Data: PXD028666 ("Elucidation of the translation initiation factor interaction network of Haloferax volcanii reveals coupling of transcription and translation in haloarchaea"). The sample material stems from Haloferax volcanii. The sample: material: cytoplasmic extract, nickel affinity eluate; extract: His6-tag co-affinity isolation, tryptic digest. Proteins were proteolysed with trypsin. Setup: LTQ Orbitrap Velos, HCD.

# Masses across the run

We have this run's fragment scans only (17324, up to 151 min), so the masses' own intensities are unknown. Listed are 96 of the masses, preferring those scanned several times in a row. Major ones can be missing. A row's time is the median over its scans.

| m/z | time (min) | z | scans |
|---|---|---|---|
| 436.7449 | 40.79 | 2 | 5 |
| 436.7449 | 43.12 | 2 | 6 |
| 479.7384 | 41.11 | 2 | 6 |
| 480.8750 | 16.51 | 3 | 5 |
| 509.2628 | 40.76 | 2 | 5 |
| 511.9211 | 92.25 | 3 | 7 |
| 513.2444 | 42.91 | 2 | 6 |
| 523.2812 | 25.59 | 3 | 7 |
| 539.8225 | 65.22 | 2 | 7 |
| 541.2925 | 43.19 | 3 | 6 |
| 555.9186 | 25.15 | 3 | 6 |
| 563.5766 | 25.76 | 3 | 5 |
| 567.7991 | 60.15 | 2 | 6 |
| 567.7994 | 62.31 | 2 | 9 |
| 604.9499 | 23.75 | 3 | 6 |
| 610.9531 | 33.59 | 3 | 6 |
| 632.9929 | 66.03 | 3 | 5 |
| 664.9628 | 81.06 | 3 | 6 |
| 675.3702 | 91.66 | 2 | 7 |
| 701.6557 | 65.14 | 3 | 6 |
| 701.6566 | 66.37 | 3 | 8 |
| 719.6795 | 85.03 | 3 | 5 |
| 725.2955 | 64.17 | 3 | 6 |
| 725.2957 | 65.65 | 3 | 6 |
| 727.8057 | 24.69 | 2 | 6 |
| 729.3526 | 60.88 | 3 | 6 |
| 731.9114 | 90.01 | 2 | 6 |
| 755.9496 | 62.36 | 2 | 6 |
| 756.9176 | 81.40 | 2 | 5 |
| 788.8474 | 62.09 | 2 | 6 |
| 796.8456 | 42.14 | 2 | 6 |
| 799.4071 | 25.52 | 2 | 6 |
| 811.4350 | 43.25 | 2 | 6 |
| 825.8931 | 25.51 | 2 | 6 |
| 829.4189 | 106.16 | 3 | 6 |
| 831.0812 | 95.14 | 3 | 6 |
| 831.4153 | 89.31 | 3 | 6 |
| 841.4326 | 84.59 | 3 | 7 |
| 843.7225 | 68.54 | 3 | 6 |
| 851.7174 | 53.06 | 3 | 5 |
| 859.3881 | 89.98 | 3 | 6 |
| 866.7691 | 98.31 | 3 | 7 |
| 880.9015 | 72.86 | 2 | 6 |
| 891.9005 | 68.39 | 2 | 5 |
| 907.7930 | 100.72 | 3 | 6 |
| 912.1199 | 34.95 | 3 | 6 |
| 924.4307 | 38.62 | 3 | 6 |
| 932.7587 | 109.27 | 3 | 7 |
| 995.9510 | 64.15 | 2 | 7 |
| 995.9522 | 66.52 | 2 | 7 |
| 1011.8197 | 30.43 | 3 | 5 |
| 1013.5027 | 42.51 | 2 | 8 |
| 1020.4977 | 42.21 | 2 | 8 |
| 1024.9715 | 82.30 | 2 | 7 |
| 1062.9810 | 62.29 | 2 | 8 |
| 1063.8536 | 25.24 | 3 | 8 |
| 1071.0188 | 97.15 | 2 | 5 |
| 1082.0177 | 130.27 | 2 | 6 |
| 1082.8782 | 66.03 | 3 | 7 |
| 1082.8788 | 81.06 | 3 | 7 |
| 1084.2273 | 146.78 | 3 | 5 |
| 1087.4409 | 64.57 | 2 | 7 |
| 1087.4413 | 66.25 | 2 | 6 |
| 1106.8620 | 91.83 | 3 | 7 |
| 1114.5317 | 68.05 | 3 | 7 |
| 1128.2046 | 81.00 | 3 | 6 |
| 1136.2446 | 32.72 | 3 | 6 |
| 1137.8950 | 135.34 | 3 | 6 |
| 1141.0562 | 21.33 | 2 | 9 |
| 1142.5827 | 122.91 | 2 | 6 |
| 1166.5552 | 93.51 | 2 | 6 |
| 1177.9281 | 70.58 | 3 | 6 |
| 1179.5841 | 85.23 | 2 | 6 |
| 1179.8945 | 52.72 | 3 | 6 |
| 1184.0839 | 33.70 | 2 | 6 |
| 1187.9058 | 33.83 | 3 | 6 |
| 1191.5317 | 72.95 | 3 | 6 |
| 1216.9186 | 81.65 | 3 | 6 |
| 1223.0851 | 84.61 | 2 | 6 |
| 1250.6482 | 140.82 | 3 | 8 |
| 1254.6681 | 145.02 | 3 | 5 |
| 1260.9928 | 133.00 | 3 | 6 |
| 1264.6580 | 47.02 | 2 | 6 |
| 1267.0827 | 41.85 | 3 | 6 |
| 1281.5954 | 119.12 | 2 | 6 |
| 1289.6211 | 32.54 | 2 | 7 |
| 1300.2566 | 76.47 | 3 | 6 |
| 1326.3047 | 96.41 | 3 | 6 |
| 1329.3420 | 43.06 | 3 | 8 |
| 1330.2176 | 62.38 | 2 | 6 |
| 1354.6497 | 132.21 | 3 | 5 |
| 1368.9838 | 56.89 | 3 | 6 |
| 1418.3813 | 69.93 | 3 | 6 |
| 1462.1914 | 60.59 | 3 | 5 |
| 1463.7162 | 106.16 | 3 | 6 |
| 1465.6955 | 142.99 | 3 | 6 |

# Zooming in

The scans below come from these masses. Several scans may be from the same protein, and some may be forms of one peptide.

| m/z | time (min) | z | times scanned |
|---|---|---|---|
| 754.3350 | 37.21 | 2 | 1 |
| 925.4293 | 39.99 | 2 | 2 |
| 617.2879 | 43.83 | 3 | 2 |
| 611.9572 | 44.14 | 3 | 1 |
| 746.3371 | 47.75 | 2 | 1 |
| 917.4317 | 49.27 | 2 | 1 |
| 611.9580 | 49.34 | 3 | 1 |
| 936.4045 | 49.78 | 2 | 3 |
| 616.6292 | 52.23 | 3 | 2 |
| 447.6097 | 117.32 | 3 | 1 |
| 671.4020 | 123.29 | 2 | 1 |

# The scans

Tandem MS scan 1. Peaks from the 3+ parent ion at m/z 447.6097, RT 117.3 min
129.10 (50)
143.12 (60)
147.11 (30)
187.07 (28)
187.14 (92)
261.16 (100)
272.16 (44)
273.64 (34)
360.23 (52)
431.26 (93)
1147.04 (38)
Annotation:
y1-H2O: 129.10
y1: 147.11
internal GE: 187.07
a2: 187.14
y2: 261.16
b3: 272.16
y3: 360.23
y4: 431.26
Peptide candidates:
1. TLGIGELIIAVNK, probability 0.90

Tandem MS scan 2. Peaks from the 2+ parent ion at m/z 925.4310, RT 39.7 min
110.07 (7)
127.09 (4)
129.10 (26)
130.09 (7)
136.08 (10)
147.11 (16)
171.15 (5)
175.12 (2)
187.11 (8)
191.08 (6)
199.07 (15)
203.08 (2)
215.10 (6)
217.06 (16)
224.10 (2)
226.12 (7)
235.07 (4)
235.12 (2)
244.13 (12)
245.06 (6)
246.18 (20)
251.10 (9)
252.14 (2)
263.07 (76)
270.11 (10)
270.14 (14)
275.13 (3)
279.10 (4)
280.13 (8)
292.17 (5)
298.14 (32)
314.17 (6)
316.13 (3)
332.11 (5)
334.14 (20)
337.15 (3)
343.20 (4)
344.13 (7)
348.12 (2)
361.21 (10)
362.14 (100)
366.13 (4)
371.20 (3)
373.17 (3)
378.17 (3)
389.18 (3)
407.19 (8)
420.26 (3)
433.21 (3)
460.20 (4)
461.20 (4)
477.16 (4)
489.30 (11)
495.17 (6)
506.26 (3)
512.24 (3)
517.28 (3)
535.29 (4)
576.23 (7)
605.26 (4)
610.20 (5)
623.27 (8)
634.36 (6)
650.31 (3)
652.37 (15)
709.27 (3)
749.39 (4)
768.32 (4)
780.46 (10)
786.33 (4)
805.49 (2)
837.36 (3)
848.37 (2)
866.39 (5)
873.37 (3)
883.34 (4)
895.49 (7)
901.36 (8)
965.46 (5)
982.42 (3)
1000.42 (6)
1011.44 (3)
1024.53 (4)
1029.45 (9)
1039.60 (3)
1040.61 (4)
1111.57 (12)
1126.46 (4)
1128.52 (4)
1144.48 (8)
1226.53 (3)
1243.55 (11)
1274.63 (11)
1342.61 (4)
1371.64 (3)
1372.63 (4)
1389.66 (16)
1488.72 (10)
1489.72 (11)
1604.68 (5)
Annotation:
y1-H2O: 129.10
y1-NH3: 130.09
imm. Y: 136.08
y1: 147.11
internal DV-CO: 187.11
b2-CH4SO: 199.07
internal DV: 215.10
a2: 235.07
internal DK: 244.13
b2-H2O: 245.06
y2: 246.18
internal YS: 251.10
b2: 263.07
internal DY: 279.10
internal KY: 292.17
b3-CH4SO: 298.14
internal DVV: 314.17
internal SED: 332.11
a3: 334.14
y3-H2O: 343.20
b3-H2O: 344.13
internal DYS-H2O: 348.12
y3: 361.21
b3: 362.14
internal DYS: 366.13
internal EDK: 373.17
internal VDY: 378.17
internal DKY: 407.19
internal KYK: 420.26
a4: 433.21
internal SEDK: 460.20
b4: 461.20
y4: 489.30
internal DYSE: 495.17
internal YKDV: 506.26
b5-CH4SO: 512.24
internal DKYK: 535.29
b5: 576.23
y5-H2O: 634.36
y5: 652.37
y6: 780.46
y7: 895.49
y8: 1024.53
y9: 1111.57
y10: 1274.63
y11-H2O: 1371.64
y11-NH3: 1372.63
y11: 1389.66
y12: 1488.72
y12 iso1: 1489.72
b13: 1604.68
Peptide candidates:
1. M(ox)DVVDYSEDKYKDVK, probability 0.99

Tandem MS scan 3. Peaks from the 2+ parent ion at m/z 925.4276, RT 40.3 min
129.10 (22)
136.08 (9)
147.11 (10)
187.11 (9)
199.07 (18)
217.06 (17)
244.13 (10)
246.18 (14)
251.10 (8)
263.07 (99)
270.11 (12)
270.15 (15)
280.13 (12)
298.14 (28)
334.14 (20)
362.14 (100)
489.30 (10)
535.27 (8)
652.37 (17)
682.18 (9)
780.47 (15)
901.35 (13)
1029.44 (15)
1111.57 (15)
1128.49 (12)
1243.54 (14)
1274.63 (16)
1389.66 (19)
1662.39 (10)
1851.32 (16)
The same precursor as scan 2. Shared peaks include that scan's y1, y2, y4, y5, y6, y9, y10 and y11.
Annotation:
y1-H2O: 129.10
imm. Y: 136.08
y1: 147.11
b2-CH4SO: 199.07
internal DK: 244.13
y2: 246.18
internal YS: 251.10
b2: 263.07
b3-CH4SO: 298.14
a3: 334.14
b3: 362.14
y4: 489.30
y5: 652.37
y6: 780.47
y9: 1111.57
y10: 1274.63
y11: 1389.66
Peptide candidates:
1. M(ox)DVVDYSEDKYKDVK, probability 0.99

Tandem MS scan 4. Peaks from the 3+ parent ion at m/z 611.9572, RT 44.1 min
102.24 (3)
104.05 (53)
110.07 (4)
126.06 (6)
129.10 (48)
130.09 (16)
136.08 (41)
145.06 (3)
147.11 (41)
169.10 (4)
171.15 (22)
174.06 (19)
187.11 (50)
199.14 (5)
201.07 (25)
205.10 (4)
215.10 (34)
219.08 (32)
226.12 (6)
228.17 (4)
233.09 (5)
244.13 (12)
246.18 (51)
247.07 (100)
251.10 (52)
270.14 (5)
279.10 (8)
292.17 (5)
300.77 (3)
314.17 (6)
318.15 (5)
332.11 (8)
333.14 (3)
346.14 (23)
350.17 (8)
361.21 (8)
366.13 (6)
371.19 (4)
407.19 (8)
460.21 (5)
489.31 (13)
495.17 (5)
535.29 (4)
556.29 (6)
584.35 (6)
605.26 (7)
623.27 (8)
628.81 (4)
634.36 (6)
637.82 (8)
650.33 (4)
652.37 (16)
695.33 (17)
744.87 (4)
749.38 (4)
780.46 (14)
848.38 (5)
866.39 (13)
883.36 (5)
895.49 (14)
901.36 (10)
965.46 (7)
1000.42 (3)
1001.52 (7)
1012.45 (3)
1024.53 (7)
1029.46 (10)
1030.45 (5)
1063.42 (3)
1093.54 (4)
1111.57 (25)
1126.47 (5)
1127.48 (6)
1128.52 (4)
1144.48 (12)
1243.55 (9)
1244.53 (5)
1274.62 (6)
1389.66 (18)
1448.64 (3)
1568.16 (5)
Compared with scan 3, the neutral mass is about 15.99 Da lighter. The peaks in common include scan 3's y1, y2, y4, y5, y6, y9, y10 and y11. Shifted by that mass: that scan's b2 to 247.07, b3 to 346.14.
Annotation:
imm. M: 104.05
y1-H2O: 129.10
y1-NH3: 130.09
imm. Y: 136.08
y1: 147.11
internal DV-CO: 187.11
internal DV: 215.10
a2: 219.08
y2-H2O: 228.17
internal YS-H2O: 233.09
internal DK: 244.13
y2: 246.18
b2: 247.07
internal YS: 251.10
internal DY: 279.10
internal KY: 292.17
internal DVV: 314.17
a3: 318.15
internal SED: 332.11
b3: 346.14
y3: 361.21
internal DKY: 407.19
y4: 489.31
internal DYSE: 495.17
internal DKYK: 535.29
y9++: 556.29
y10-H2O++: 628.81
y5-H2O: 634.36
y10++: 637.82
y5: 652.37
y11++: 695.33
y12++: 744.87
y6: 780.46
y7: 895.49
y8: 1024.53
y9: 1111.57
y10: 1274.62
y11: 1389.66
Peptide candidates:
1. MDVVDYSEDKYKDVK, probability 0.99

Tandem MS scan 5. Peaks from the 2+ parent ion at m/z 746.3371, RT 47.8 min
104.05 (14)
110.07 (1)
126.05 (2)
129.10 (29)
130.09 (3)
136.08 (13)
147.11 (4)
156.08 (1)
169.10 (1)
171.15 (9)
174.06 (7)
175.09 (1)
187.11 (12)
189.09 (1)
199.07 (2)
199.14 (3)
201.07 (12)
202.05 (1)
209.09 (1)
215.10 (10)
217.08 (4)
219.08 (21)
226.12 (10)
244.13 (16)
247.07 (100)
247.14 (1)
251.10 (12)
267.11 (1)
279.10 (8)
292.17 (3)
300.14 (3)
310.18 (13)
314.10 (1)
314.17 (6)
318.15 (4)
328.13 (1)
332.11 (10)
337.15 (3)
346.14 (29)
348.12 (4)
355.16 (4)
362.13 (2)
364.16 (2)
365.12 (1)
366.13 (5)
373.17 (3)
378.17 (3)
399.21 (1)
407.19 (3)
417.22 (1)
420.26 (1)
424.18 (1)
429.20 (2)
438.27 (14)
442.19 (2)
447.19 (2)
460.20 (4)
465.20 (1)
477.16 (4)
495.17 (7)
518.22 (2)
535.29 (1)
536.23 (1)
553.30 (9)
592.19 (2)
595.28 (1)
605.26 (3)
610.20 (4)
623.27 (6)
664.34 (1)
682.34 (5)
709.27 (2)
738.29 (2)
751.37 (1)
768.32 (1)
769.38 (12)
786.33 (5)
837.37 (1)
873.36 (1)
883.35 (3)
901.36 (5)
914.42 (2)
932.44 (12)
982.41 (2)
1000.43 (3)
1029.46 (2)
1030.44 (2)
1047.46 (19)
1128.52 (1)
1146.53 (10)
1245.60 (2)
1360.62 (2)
Relative to scan 4, the neutral mass is about 342.19 Da lighter. Recurring here: that scan's b2, b3 and y1. Shifted by that mass: that scan's y5 to 310.18 (y2 here), y6 to 438.27 (y3 here), y7 to 553.30 (y4 here), y8 to 682.34 (y5 here), y9 to 769.38 (y6 here).
Annotation:
imm. M: 104.05
y1-H2O: 129.10
y1-NH3: 130.09
imm. Y: 136.08
y1: 147.11
internal VV-CO: 171.15
internal DV-CO: 187.11
internal SE-CO: 189.09
internal SE-H2O: 199.07
internal VV: 199.14
internal DV: 215.10
internal SE: 217.08
a2: 219.08
internal DK: 244.13
b2: 247.07
internal YS: 251.10
internal DY: 279.10
y2-H2O: 292.17
y2: 310.18
internal SED-H2O: 314.10
internal DVV: 314.17
a3: 318.15
b3-H2O: 328.13
internal SED: 332.11
b3: 346.14
internal DYS-H2O: 348.12
internal EDK-H2O: 355.16
internal DYS: 366.13
internal EDK: 373.17
internal VDY: 378.17
internal DKY: 407.19
y3-H2O: 420.26
internal DVVD: 429.20
y3: 438.27
internal SEDK: 460.20
internal VDYS: 465.20
internal DYSE: 495.17
y4-H2O: 535.29
internal EDKY: 536.23
y4: 553.30
y5-H2O: 664.34
y5: 682.34
y6-H2O: 751.37
y6: 769.38
y7-H2O: 914.42
y7: 932.44
y8-H2O: 1029.46
y8-NH3: 1030.44
y8: 1047.46
y9-H2O: 1128.52
y9: 1146.53
y10: 1245.60
y11: 1360.62
Peptide candidates:
1. MDVVDYSEDKYK, probability 0.99

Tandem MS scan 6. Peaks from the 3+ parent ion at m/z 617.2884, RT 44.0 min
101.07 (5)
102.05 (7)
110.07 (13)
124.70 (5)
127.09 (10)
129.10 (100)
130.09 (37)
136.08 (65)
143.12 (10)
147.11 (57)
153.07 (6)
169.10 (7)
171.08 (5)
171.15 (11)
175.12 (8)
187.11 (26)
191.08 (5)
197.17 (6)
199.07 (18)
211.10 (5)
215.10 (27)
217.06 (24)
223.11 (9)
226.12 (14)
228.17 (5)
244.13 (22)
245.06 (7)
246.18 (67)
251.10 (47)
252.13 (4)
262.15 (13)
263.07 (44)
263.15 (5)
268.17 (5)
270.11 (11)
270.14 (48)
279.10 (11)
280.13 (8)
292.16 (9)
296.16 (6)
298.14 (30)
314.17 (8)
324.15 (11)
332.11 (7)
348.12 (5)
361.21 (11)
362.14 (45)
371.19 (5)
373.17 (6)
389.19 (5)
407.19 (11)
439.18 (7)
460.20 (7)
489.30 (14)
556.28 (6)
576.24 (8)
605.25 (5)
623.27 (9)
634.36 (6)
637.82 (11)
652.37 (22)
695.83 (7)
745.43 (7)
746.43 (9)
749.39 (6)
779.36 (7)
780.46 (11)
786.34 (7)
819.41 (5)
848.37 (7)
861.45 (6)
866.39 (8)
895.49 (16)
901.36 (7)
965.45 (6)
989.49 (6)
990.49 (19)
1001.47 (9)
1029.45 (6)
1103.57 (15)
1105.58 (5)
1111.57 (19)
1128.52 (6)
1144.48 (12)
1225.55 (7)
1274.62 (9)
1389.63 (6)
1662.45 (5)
Same neutral mass as scan 3, in a different charge state, but 4 min later. Shared peaks include that scan's b3, y1, y2, y4, y5, y6, y9 and y10.
Annotation:
imm. E: 102.05
y1-H2O: 129.10
y1-NH3: 130.09
imm. Y: 136.08
y1: 147.11
b2-CH4SO: 199.07
y2-H2O: 228.17
b2-H2O: 245.06
y2: 246.18
b2: 263.07
b3-CH4SO: 298.14
internal DVV: 314.17
internal SED: 332.11
y3: 361.21
b3: 362.14
internal EDK: 373.17
internal DKY: 407.19
y4: 489.30
y9++: 556.28
b5: 576.24
y5-H2O: 634.36
y10++: 637.82
y5: 652.37
y6: 780.46
y7: 895.49
y9: 1111.57
y10: 1274.62
Peptide candidates:
1. M(ox)DVVDYSEDKYKDVK, probability 0.99

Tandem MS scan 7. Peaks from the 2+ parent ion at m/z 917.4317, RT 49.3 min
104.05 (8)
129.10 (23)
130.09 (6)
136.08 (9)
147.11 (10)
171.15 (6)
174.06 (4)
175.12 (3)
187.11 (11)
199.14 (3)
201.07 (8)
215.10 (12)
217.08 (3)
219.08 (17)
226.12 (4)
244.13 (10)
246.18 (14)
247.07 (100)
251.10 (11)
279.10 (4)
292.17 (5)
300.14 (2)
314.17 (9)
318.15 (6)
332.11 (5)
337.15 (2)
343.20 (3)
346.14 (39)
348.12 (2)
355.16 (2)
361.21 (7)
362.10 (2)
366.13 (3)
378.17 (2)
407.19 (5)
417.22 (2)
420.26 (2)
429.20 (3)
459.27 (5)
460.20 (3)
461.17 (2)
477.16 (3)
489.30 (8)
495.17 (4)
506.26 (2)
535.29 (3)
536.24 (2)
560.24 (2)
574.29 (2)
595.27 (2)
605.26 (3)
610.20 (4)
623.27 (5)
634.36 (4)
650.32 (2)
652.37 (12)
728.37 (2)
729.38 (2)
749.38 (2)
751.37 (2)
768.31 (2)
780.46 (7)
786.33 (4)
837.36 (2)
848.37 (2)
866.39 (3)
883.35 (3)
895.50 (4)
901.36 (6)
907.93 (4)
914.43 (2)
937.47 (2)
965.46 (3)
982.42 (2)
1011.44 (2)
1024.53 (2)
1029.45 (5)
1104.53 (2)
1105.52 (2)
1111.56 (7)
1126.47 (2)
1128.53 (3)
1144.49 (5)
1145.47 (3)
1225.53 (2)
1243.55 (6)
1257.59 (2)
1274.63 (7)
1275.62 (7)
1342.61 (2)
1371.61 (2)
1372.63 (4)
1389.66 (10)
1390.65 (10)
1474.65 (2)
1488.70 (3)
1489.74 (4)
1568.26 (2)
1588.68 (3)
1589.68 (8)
Same neutral mass as scan 4, at another charge, but 5 min later. Shared peaks include scan 4's y4, y5, y6, y7, y8, y9, y10 and y11.
Annotation:
imm. M: 104.05
y1-H2O: 129.10
y1-NH3: 130.09
imm. Y: 136.08
y1: 147.11
internal VV-CO: 171.15
internal DV-CO: 187.11
internal VV: 199.14
internal DV: 215.10
internal SE: 217.08
a2: 219.08
internal DK: 244.13
y2: 246.18
b2: 247.07
internal YS: 251.10
internal DY: 279.10
internal KY: 292.17
internal DVV: 314.17
a3: 318.15
internal SED: 332.11
y3-H2O: 343.20
b3: 346.14
internal DYS-H2O: 348.12
y3: 361.21
internal DYS: 366.13
internal VDY: 378.17
internal DKY: 407.19
internal KYK: 420.26
internal DVVD: 429.20
internal SEDK: 460.20
y4: 489.30
internal DYSE: 495.17
internal YKDV: 506.26
internal DKYK: 535.29
b5: 560.24
y5-H2O: 634.36
y5: 652.37
y6: 780.46
b13-NH3++: 786.33
y7: 895.50
y8: 1024.53
y9: 1111.56
y10-NH3: 1257.59
y10: 1274.63
y11-NH3: 1372.63
y11: 1389.66
y11 iso1: 1390.65
b13: 1588.68
Peptide candidates:
1. MDVVDYSEDKYKDVK, probability 0.99

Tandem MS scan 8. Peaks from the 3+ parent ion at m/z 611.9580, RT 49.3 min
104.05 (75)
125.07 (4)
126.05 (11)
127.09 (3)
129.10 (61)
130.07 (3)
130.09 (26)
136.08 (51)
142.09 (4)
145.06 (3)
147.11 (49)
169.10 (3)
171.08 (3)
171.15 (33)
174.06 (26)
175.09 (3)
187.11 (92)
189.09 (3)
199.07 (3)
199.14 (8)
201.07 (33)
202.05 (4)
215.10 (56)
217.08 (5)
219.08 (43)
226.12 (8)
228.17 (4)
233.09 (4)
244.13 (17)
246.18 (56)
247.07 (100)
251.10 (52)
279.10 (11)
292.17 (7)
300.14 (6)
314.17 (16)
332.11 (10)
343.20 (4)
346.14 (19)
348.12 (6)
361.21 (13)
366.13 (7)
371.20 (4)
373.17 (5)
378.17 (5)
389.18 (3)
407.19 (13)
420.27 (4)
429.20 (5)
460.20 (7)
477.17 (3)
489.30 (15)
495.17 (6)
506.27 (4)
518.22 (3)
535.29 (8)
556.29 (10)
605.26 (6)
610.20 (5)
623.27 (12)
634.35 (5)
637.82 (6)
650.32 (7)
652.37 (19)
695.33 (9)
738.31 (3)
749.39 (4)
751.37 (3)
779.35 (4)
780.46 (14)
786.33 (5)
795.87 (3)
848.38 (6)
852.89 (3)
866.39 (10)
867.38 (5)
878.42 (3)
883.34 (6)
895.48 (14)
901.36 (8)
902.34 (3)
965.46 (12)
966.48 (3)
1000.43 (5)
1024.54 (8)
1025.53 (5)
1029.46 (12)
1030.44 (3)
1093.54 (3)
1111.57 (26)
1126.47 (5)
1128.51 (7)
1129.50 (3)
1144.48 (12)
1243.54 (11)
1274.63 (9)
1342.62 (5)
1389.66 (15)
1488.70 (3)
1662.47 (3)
Same precursor as scan 4, but 5 min later. Shared peaks include scan 4's y7, y8, y9, y9++, y10, y10++, y11 and y11++.
Annotation:
imm. M: 104.05
y1-H2O: 129.10
y1-NH3: 130.09
imm. Y: 136.08
y1: 147.11
internal VV-CO: 171.15
internal DV-CO: 187.11
internal SE-CO: 189.09
internal SE-H2O: 199.07
internal VV: 199.14
internal DV: 215.10
internal SE: 217.08
a2: 219.08
y2-H2O: 228.17
internal YS-H2O: 233.09
internal DK: 244.13
y2: 246.18
b2: 247.07
internal YS: 251.10
internal DY: 279.10
internal KY: 292.17
internal DVV: 314.17
internal SED: 332.11
y3-H2O: 343.20
b3: 346.14
internal DYS-H2O: 348.12
y3: 361.21
internal DYS: 366.13
internal EDK: 373.17
internal VDY: 378.17
internal DKY: 407.19
internal SEDK: 460.20
y4: 489.30
internal DKYK: 535.29
y9++: 556.29
y5-H2O: 634.35
y10++: 637.82
y5: 652.37
y11++: 695.33
y6: 780.46
b13-NH3++: 786.33
y7: 895.48
y8: 1024.54
y9-H2O: 1093.54
y9: 1111.57
y10: 1274.63
y11: 1389.66
Peptide candidates:
1. MDVVDYSEDKYKDVK, probability 0.99

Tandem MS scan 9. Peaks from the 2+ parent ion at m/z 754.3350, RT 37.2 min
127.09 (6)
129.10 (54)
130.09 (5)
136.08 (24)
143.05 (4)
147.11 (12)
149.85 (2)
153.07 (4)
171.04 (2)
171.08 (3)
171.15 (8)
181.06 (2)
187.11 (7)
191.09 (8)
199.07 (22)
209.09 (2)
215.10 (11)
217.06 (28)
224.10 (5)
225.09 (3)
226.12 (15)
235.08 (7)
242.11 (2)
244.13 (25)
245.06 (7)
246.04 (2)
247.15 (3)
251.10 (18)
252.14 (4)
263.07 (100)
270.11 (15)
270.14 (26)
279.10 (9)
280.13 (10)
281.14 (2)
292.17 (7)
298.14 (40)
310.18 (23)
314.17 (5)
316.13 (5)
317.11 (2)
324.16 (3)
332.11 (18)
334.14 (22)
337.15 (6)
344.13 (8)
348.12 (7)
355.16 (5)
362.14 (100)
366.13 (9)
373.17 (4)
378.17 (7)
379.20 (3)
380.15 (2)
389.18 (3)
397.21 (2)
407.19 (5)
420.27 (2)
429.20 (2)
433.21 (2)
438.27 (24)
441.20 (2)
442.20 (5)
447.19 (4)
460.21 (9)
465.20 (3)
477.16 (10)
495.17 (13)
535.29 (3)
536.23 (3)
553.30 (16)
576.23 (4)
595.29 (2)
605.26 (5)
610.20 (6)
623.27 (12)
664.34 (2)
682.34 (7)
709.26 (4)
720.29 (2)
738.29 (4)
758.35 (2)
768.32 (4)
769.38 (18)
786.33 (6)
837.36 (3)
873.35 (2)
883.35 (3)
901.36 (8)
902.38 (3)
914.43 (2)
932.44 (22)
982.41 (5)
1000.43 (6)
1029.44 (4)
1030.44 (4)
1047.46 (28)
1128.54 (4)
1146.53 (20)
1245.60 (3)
Compared with scan 5, the neutral mass is about 16.00 Da heavier. Shared peaks include scan 5's y3, y4, y5, y6, y7, y8, y9 and y10. Moved by the same mass: that scan's b2 to 263.07, b3 to 362.14.
Annotation:
y1-H2O: 129.10
y1-NH3: 130.09
imm. Y: 136.08
y1: 147.11
internal DV-CO: 187.11
b2-CH4SO: 199.07
internal DV: 215.10
a2: 235.08
internal DK: 244.13
b2-H2O: 245.06
internal YS: 251.10
b2: 263.07
internal DY: 279.10
y2-H2O: 292.17
b3-CH4SO: 298.14
y2: 310.18
internal DVV: 314.17
internal SED: 332.11
a3: 334.14
b3-H2O: 344.13
internal DYS-H2O: 348.12
internal EDK-H2O: 355.16
b3: 362.14
internal DYS: 366.13
internal EDK: 373.17
internal VDY: 378.17
internal DKY: 407.19
internal DVVD: 429.20
y3: 438.27
internal SEDK: 460.21
internal VDYS: 465.20
internal DYSE: 495.17
y4-H2O: 535.29
internal EDKY: 536.23
y4: 553.30
b5: 576.23
y5-H2O: 664.34
y5: 682.34
y6: 769.38
y7-H2O: 914.43
y7: 932.44
y8-NH3: 1030.44
y8: 1047.46
y9: 1146.53
y10: 1245.60
Peptide candidates:
1. M(ox)DVVDYSEDKYK, probability 0.99

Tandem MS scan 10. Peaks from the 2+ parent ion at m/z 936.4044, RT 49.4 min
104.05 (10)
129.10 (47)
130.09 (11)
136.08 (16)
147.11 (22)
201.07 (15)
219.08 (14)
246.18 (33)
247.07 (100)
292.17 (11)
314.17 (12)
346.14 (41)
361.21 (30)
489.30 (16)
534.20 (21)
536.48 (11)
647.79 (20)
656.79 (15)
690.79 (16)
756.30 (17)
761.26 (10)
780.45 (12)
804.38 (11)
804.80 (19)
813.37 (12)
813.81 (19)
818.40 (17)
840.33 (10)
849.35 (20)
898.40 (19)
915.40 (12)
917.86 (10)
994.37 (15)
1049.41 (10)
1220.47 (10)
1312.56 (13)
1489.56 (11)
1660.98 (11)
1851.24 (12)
Against scan 8, the neutral mass is about 37.94 Da heavier. Shared peaks include scan 8's b2, b3, y1, y2, y3, y4 and y6. Shifted by that mass, divided by the ion's charge: that scan's y10 to 1312.56, y10++ to 656.79.
Annotation:
imm. M: 104.05
y1-H2O: 129.10
y1-NH3: 130.09
imm. Y: 136.08
y1: 147.11
a2: 219.08
y2: 246.18
b2: 247.07
internal KY: 292.17
b3: 346.14
y3: 361.21
y4: 489.30
y10-H2O++: 647.79
y10++: 656.79
b12++: 756.30
y6: 780.45
b13-H2O++: 804.80
y13++: 813.37
b13++: 813.81
y10: 1312.56
Peptide candidates:
1. MDVVDYSEDKYKDVK, carrying a calcium ion in place of two protons (+37.947 Da) at an undetermined site, probability 0.90

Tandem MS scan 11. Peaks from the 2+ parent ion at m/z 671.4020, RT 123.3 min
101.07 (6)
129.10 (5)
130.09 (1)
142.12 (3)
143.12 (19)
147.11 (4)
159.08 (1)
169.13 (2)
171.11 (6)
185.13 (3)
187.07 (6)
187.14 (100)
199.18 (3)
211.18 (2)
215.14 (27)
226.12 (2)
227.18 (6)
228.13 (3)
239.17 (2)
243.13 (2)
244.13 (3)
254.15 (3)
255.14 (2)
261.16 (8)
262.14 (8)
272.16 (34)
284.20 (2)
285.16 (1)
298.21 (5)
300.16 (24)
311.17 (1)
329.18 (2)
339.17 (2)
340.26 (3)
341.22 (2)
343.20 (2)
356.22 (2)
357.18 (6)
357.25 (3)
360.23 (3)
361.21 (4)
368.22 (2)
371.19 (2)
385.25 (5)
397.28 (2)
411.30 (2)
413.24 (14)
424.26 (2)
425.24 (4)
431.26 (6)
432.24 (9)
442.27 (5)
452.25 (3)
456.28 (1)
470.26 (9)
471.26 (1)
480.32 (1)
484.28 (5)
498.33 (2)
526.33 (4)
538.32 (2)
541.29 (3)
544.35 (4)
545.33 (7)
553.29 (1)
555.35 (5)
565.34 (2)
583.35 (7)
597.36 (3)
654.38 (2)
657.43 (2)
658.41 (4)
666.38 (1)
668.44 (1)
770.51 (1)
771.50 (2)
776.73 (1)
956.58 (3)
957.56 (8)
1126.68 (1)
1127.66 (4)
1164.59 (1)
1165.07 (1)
Against scan 1, the neutral mass is about 0.98 Da heavier. Shared peaks include scan 1's b3 and y1. Shifted by that mass: that scan's y2 to 262.14, y3 to 361.21, y4 to 432.24.
Annotation:
y1-H2O: 129.10
y1-NH3: 130.09
internal LG-CO: 143.12
y1: 147.11
internal GE-CO: 159.08
internal LG: 171.11
internal IA: 185.13
internal GE: 187.07
a2: 187.14
internal LI-CO: 199.18
b2: 215.14
internal LI: 227.18
internal GIG: 228.13
internal EL: 243.13
y2-H2O: 244.13
b3-H2O: 254.15
y2: 262.14
b3: 272.16
internal LGI: 284.20
internal IIA: 298.21
internal IGE: 300.16
internal LII: 340.26
internal LGIG: 341.22
y3-H2O: 343.20
internal ELI: 356.22
internal GIGE: 357.18
a4: 357.25
y3: 361.21
b4: 385.25
internal IIAV: 397.28
internal LIIA: 411.30
internal IGEL: 413.24
b5-H2O: 424.26
y4: 432.24
b5: 442.27
y5: 545.33
y6: 658.41
b7-H2O: 666.38
y7: 771.50
y9: 957.56
y11: 1127.66
Peptide candidates:
1. TLGIGELIIAVN(deam)K, probability 0.90

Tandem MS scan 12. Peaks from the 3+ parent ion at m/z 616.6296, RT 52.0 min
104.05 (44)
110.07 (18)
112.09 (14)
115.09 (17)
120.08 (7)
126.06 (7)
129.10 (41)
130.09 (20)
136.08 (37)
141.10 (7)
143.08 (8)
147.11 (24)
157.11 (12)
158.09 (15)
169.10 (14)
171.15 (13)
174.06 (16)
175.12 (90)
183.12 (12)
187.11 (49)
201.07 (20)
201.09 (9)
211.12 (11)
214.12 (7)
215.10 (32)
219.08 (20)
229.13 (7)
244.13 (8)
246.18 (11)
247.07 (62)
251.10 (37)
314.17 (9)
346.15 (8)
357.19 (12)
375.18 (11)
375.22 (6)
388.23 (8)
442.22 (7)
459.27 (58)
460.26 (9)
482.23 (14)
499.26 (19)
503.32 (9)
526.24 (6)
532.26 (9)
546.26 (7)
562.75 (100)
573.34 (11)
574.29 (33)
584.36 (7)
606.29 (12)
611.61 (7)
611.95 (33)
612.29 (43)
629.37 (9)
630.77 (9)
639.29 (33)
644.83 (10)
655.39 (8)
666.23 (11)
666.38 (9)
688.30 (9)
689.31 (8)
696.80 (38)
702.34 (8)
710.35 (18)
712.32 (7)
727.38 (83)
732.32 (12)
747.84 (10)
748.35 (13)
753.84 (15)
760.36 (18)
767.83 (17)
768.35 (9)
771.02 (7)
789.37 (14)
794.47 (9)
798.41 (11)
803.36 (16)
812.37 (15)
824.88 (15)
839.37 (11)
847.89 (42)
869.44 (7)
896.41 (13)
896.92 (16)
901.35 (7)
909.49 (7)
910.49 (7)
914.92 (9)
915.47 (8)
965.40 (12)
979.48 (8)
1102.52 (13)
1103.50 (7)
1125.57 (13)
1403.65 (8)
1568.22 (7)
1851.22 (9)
Annotation: none
Peptide candidates: no peptide assigned

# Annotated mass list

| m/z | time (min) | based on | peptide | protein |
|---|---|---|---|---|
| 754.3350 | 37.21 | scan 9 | M(ox)DVVDYSEDKYK | tuf |
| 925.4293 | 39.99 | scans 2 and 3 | M(ox)DVVDYSEDKYKDVK | tuf |
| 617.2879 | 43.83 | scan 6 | M(ox)DVVDYSEDKYKDVK | tuf |
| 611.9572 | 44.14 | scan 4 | MDVVDYSEDKYKDVK | tuf |
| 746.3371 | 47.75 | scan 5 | MDVVDYSEDKYK | tuf |
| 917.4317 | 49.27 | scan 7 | MDVVDYSEDKYKDVK | tuf |
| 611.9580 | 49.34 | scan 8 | MDVVDYSEDKYKDVK | tuf |
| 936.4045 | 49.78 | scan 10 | MDVVDYSEDKYKDVK, carrying a calcium ion in place of two protons (+37.947 Da) at an undetermined site | tuf |
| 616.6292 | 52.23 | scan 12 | unknown | - |
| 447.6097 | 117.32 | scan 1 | TLGIGELIIAVNK | tuf |
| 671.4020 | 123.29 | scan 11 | TLGIGELIIAVN(deam)K | tuf |

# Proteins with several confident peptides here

- Scans 1, 2, 3, 4, 5, 6, 7, 8, 9, 10 and 11: 3 peptides of Elongation factor 1-alpha (tuf, A0A6C0USX6). These scans cover residues 134-161 of its 421 residues.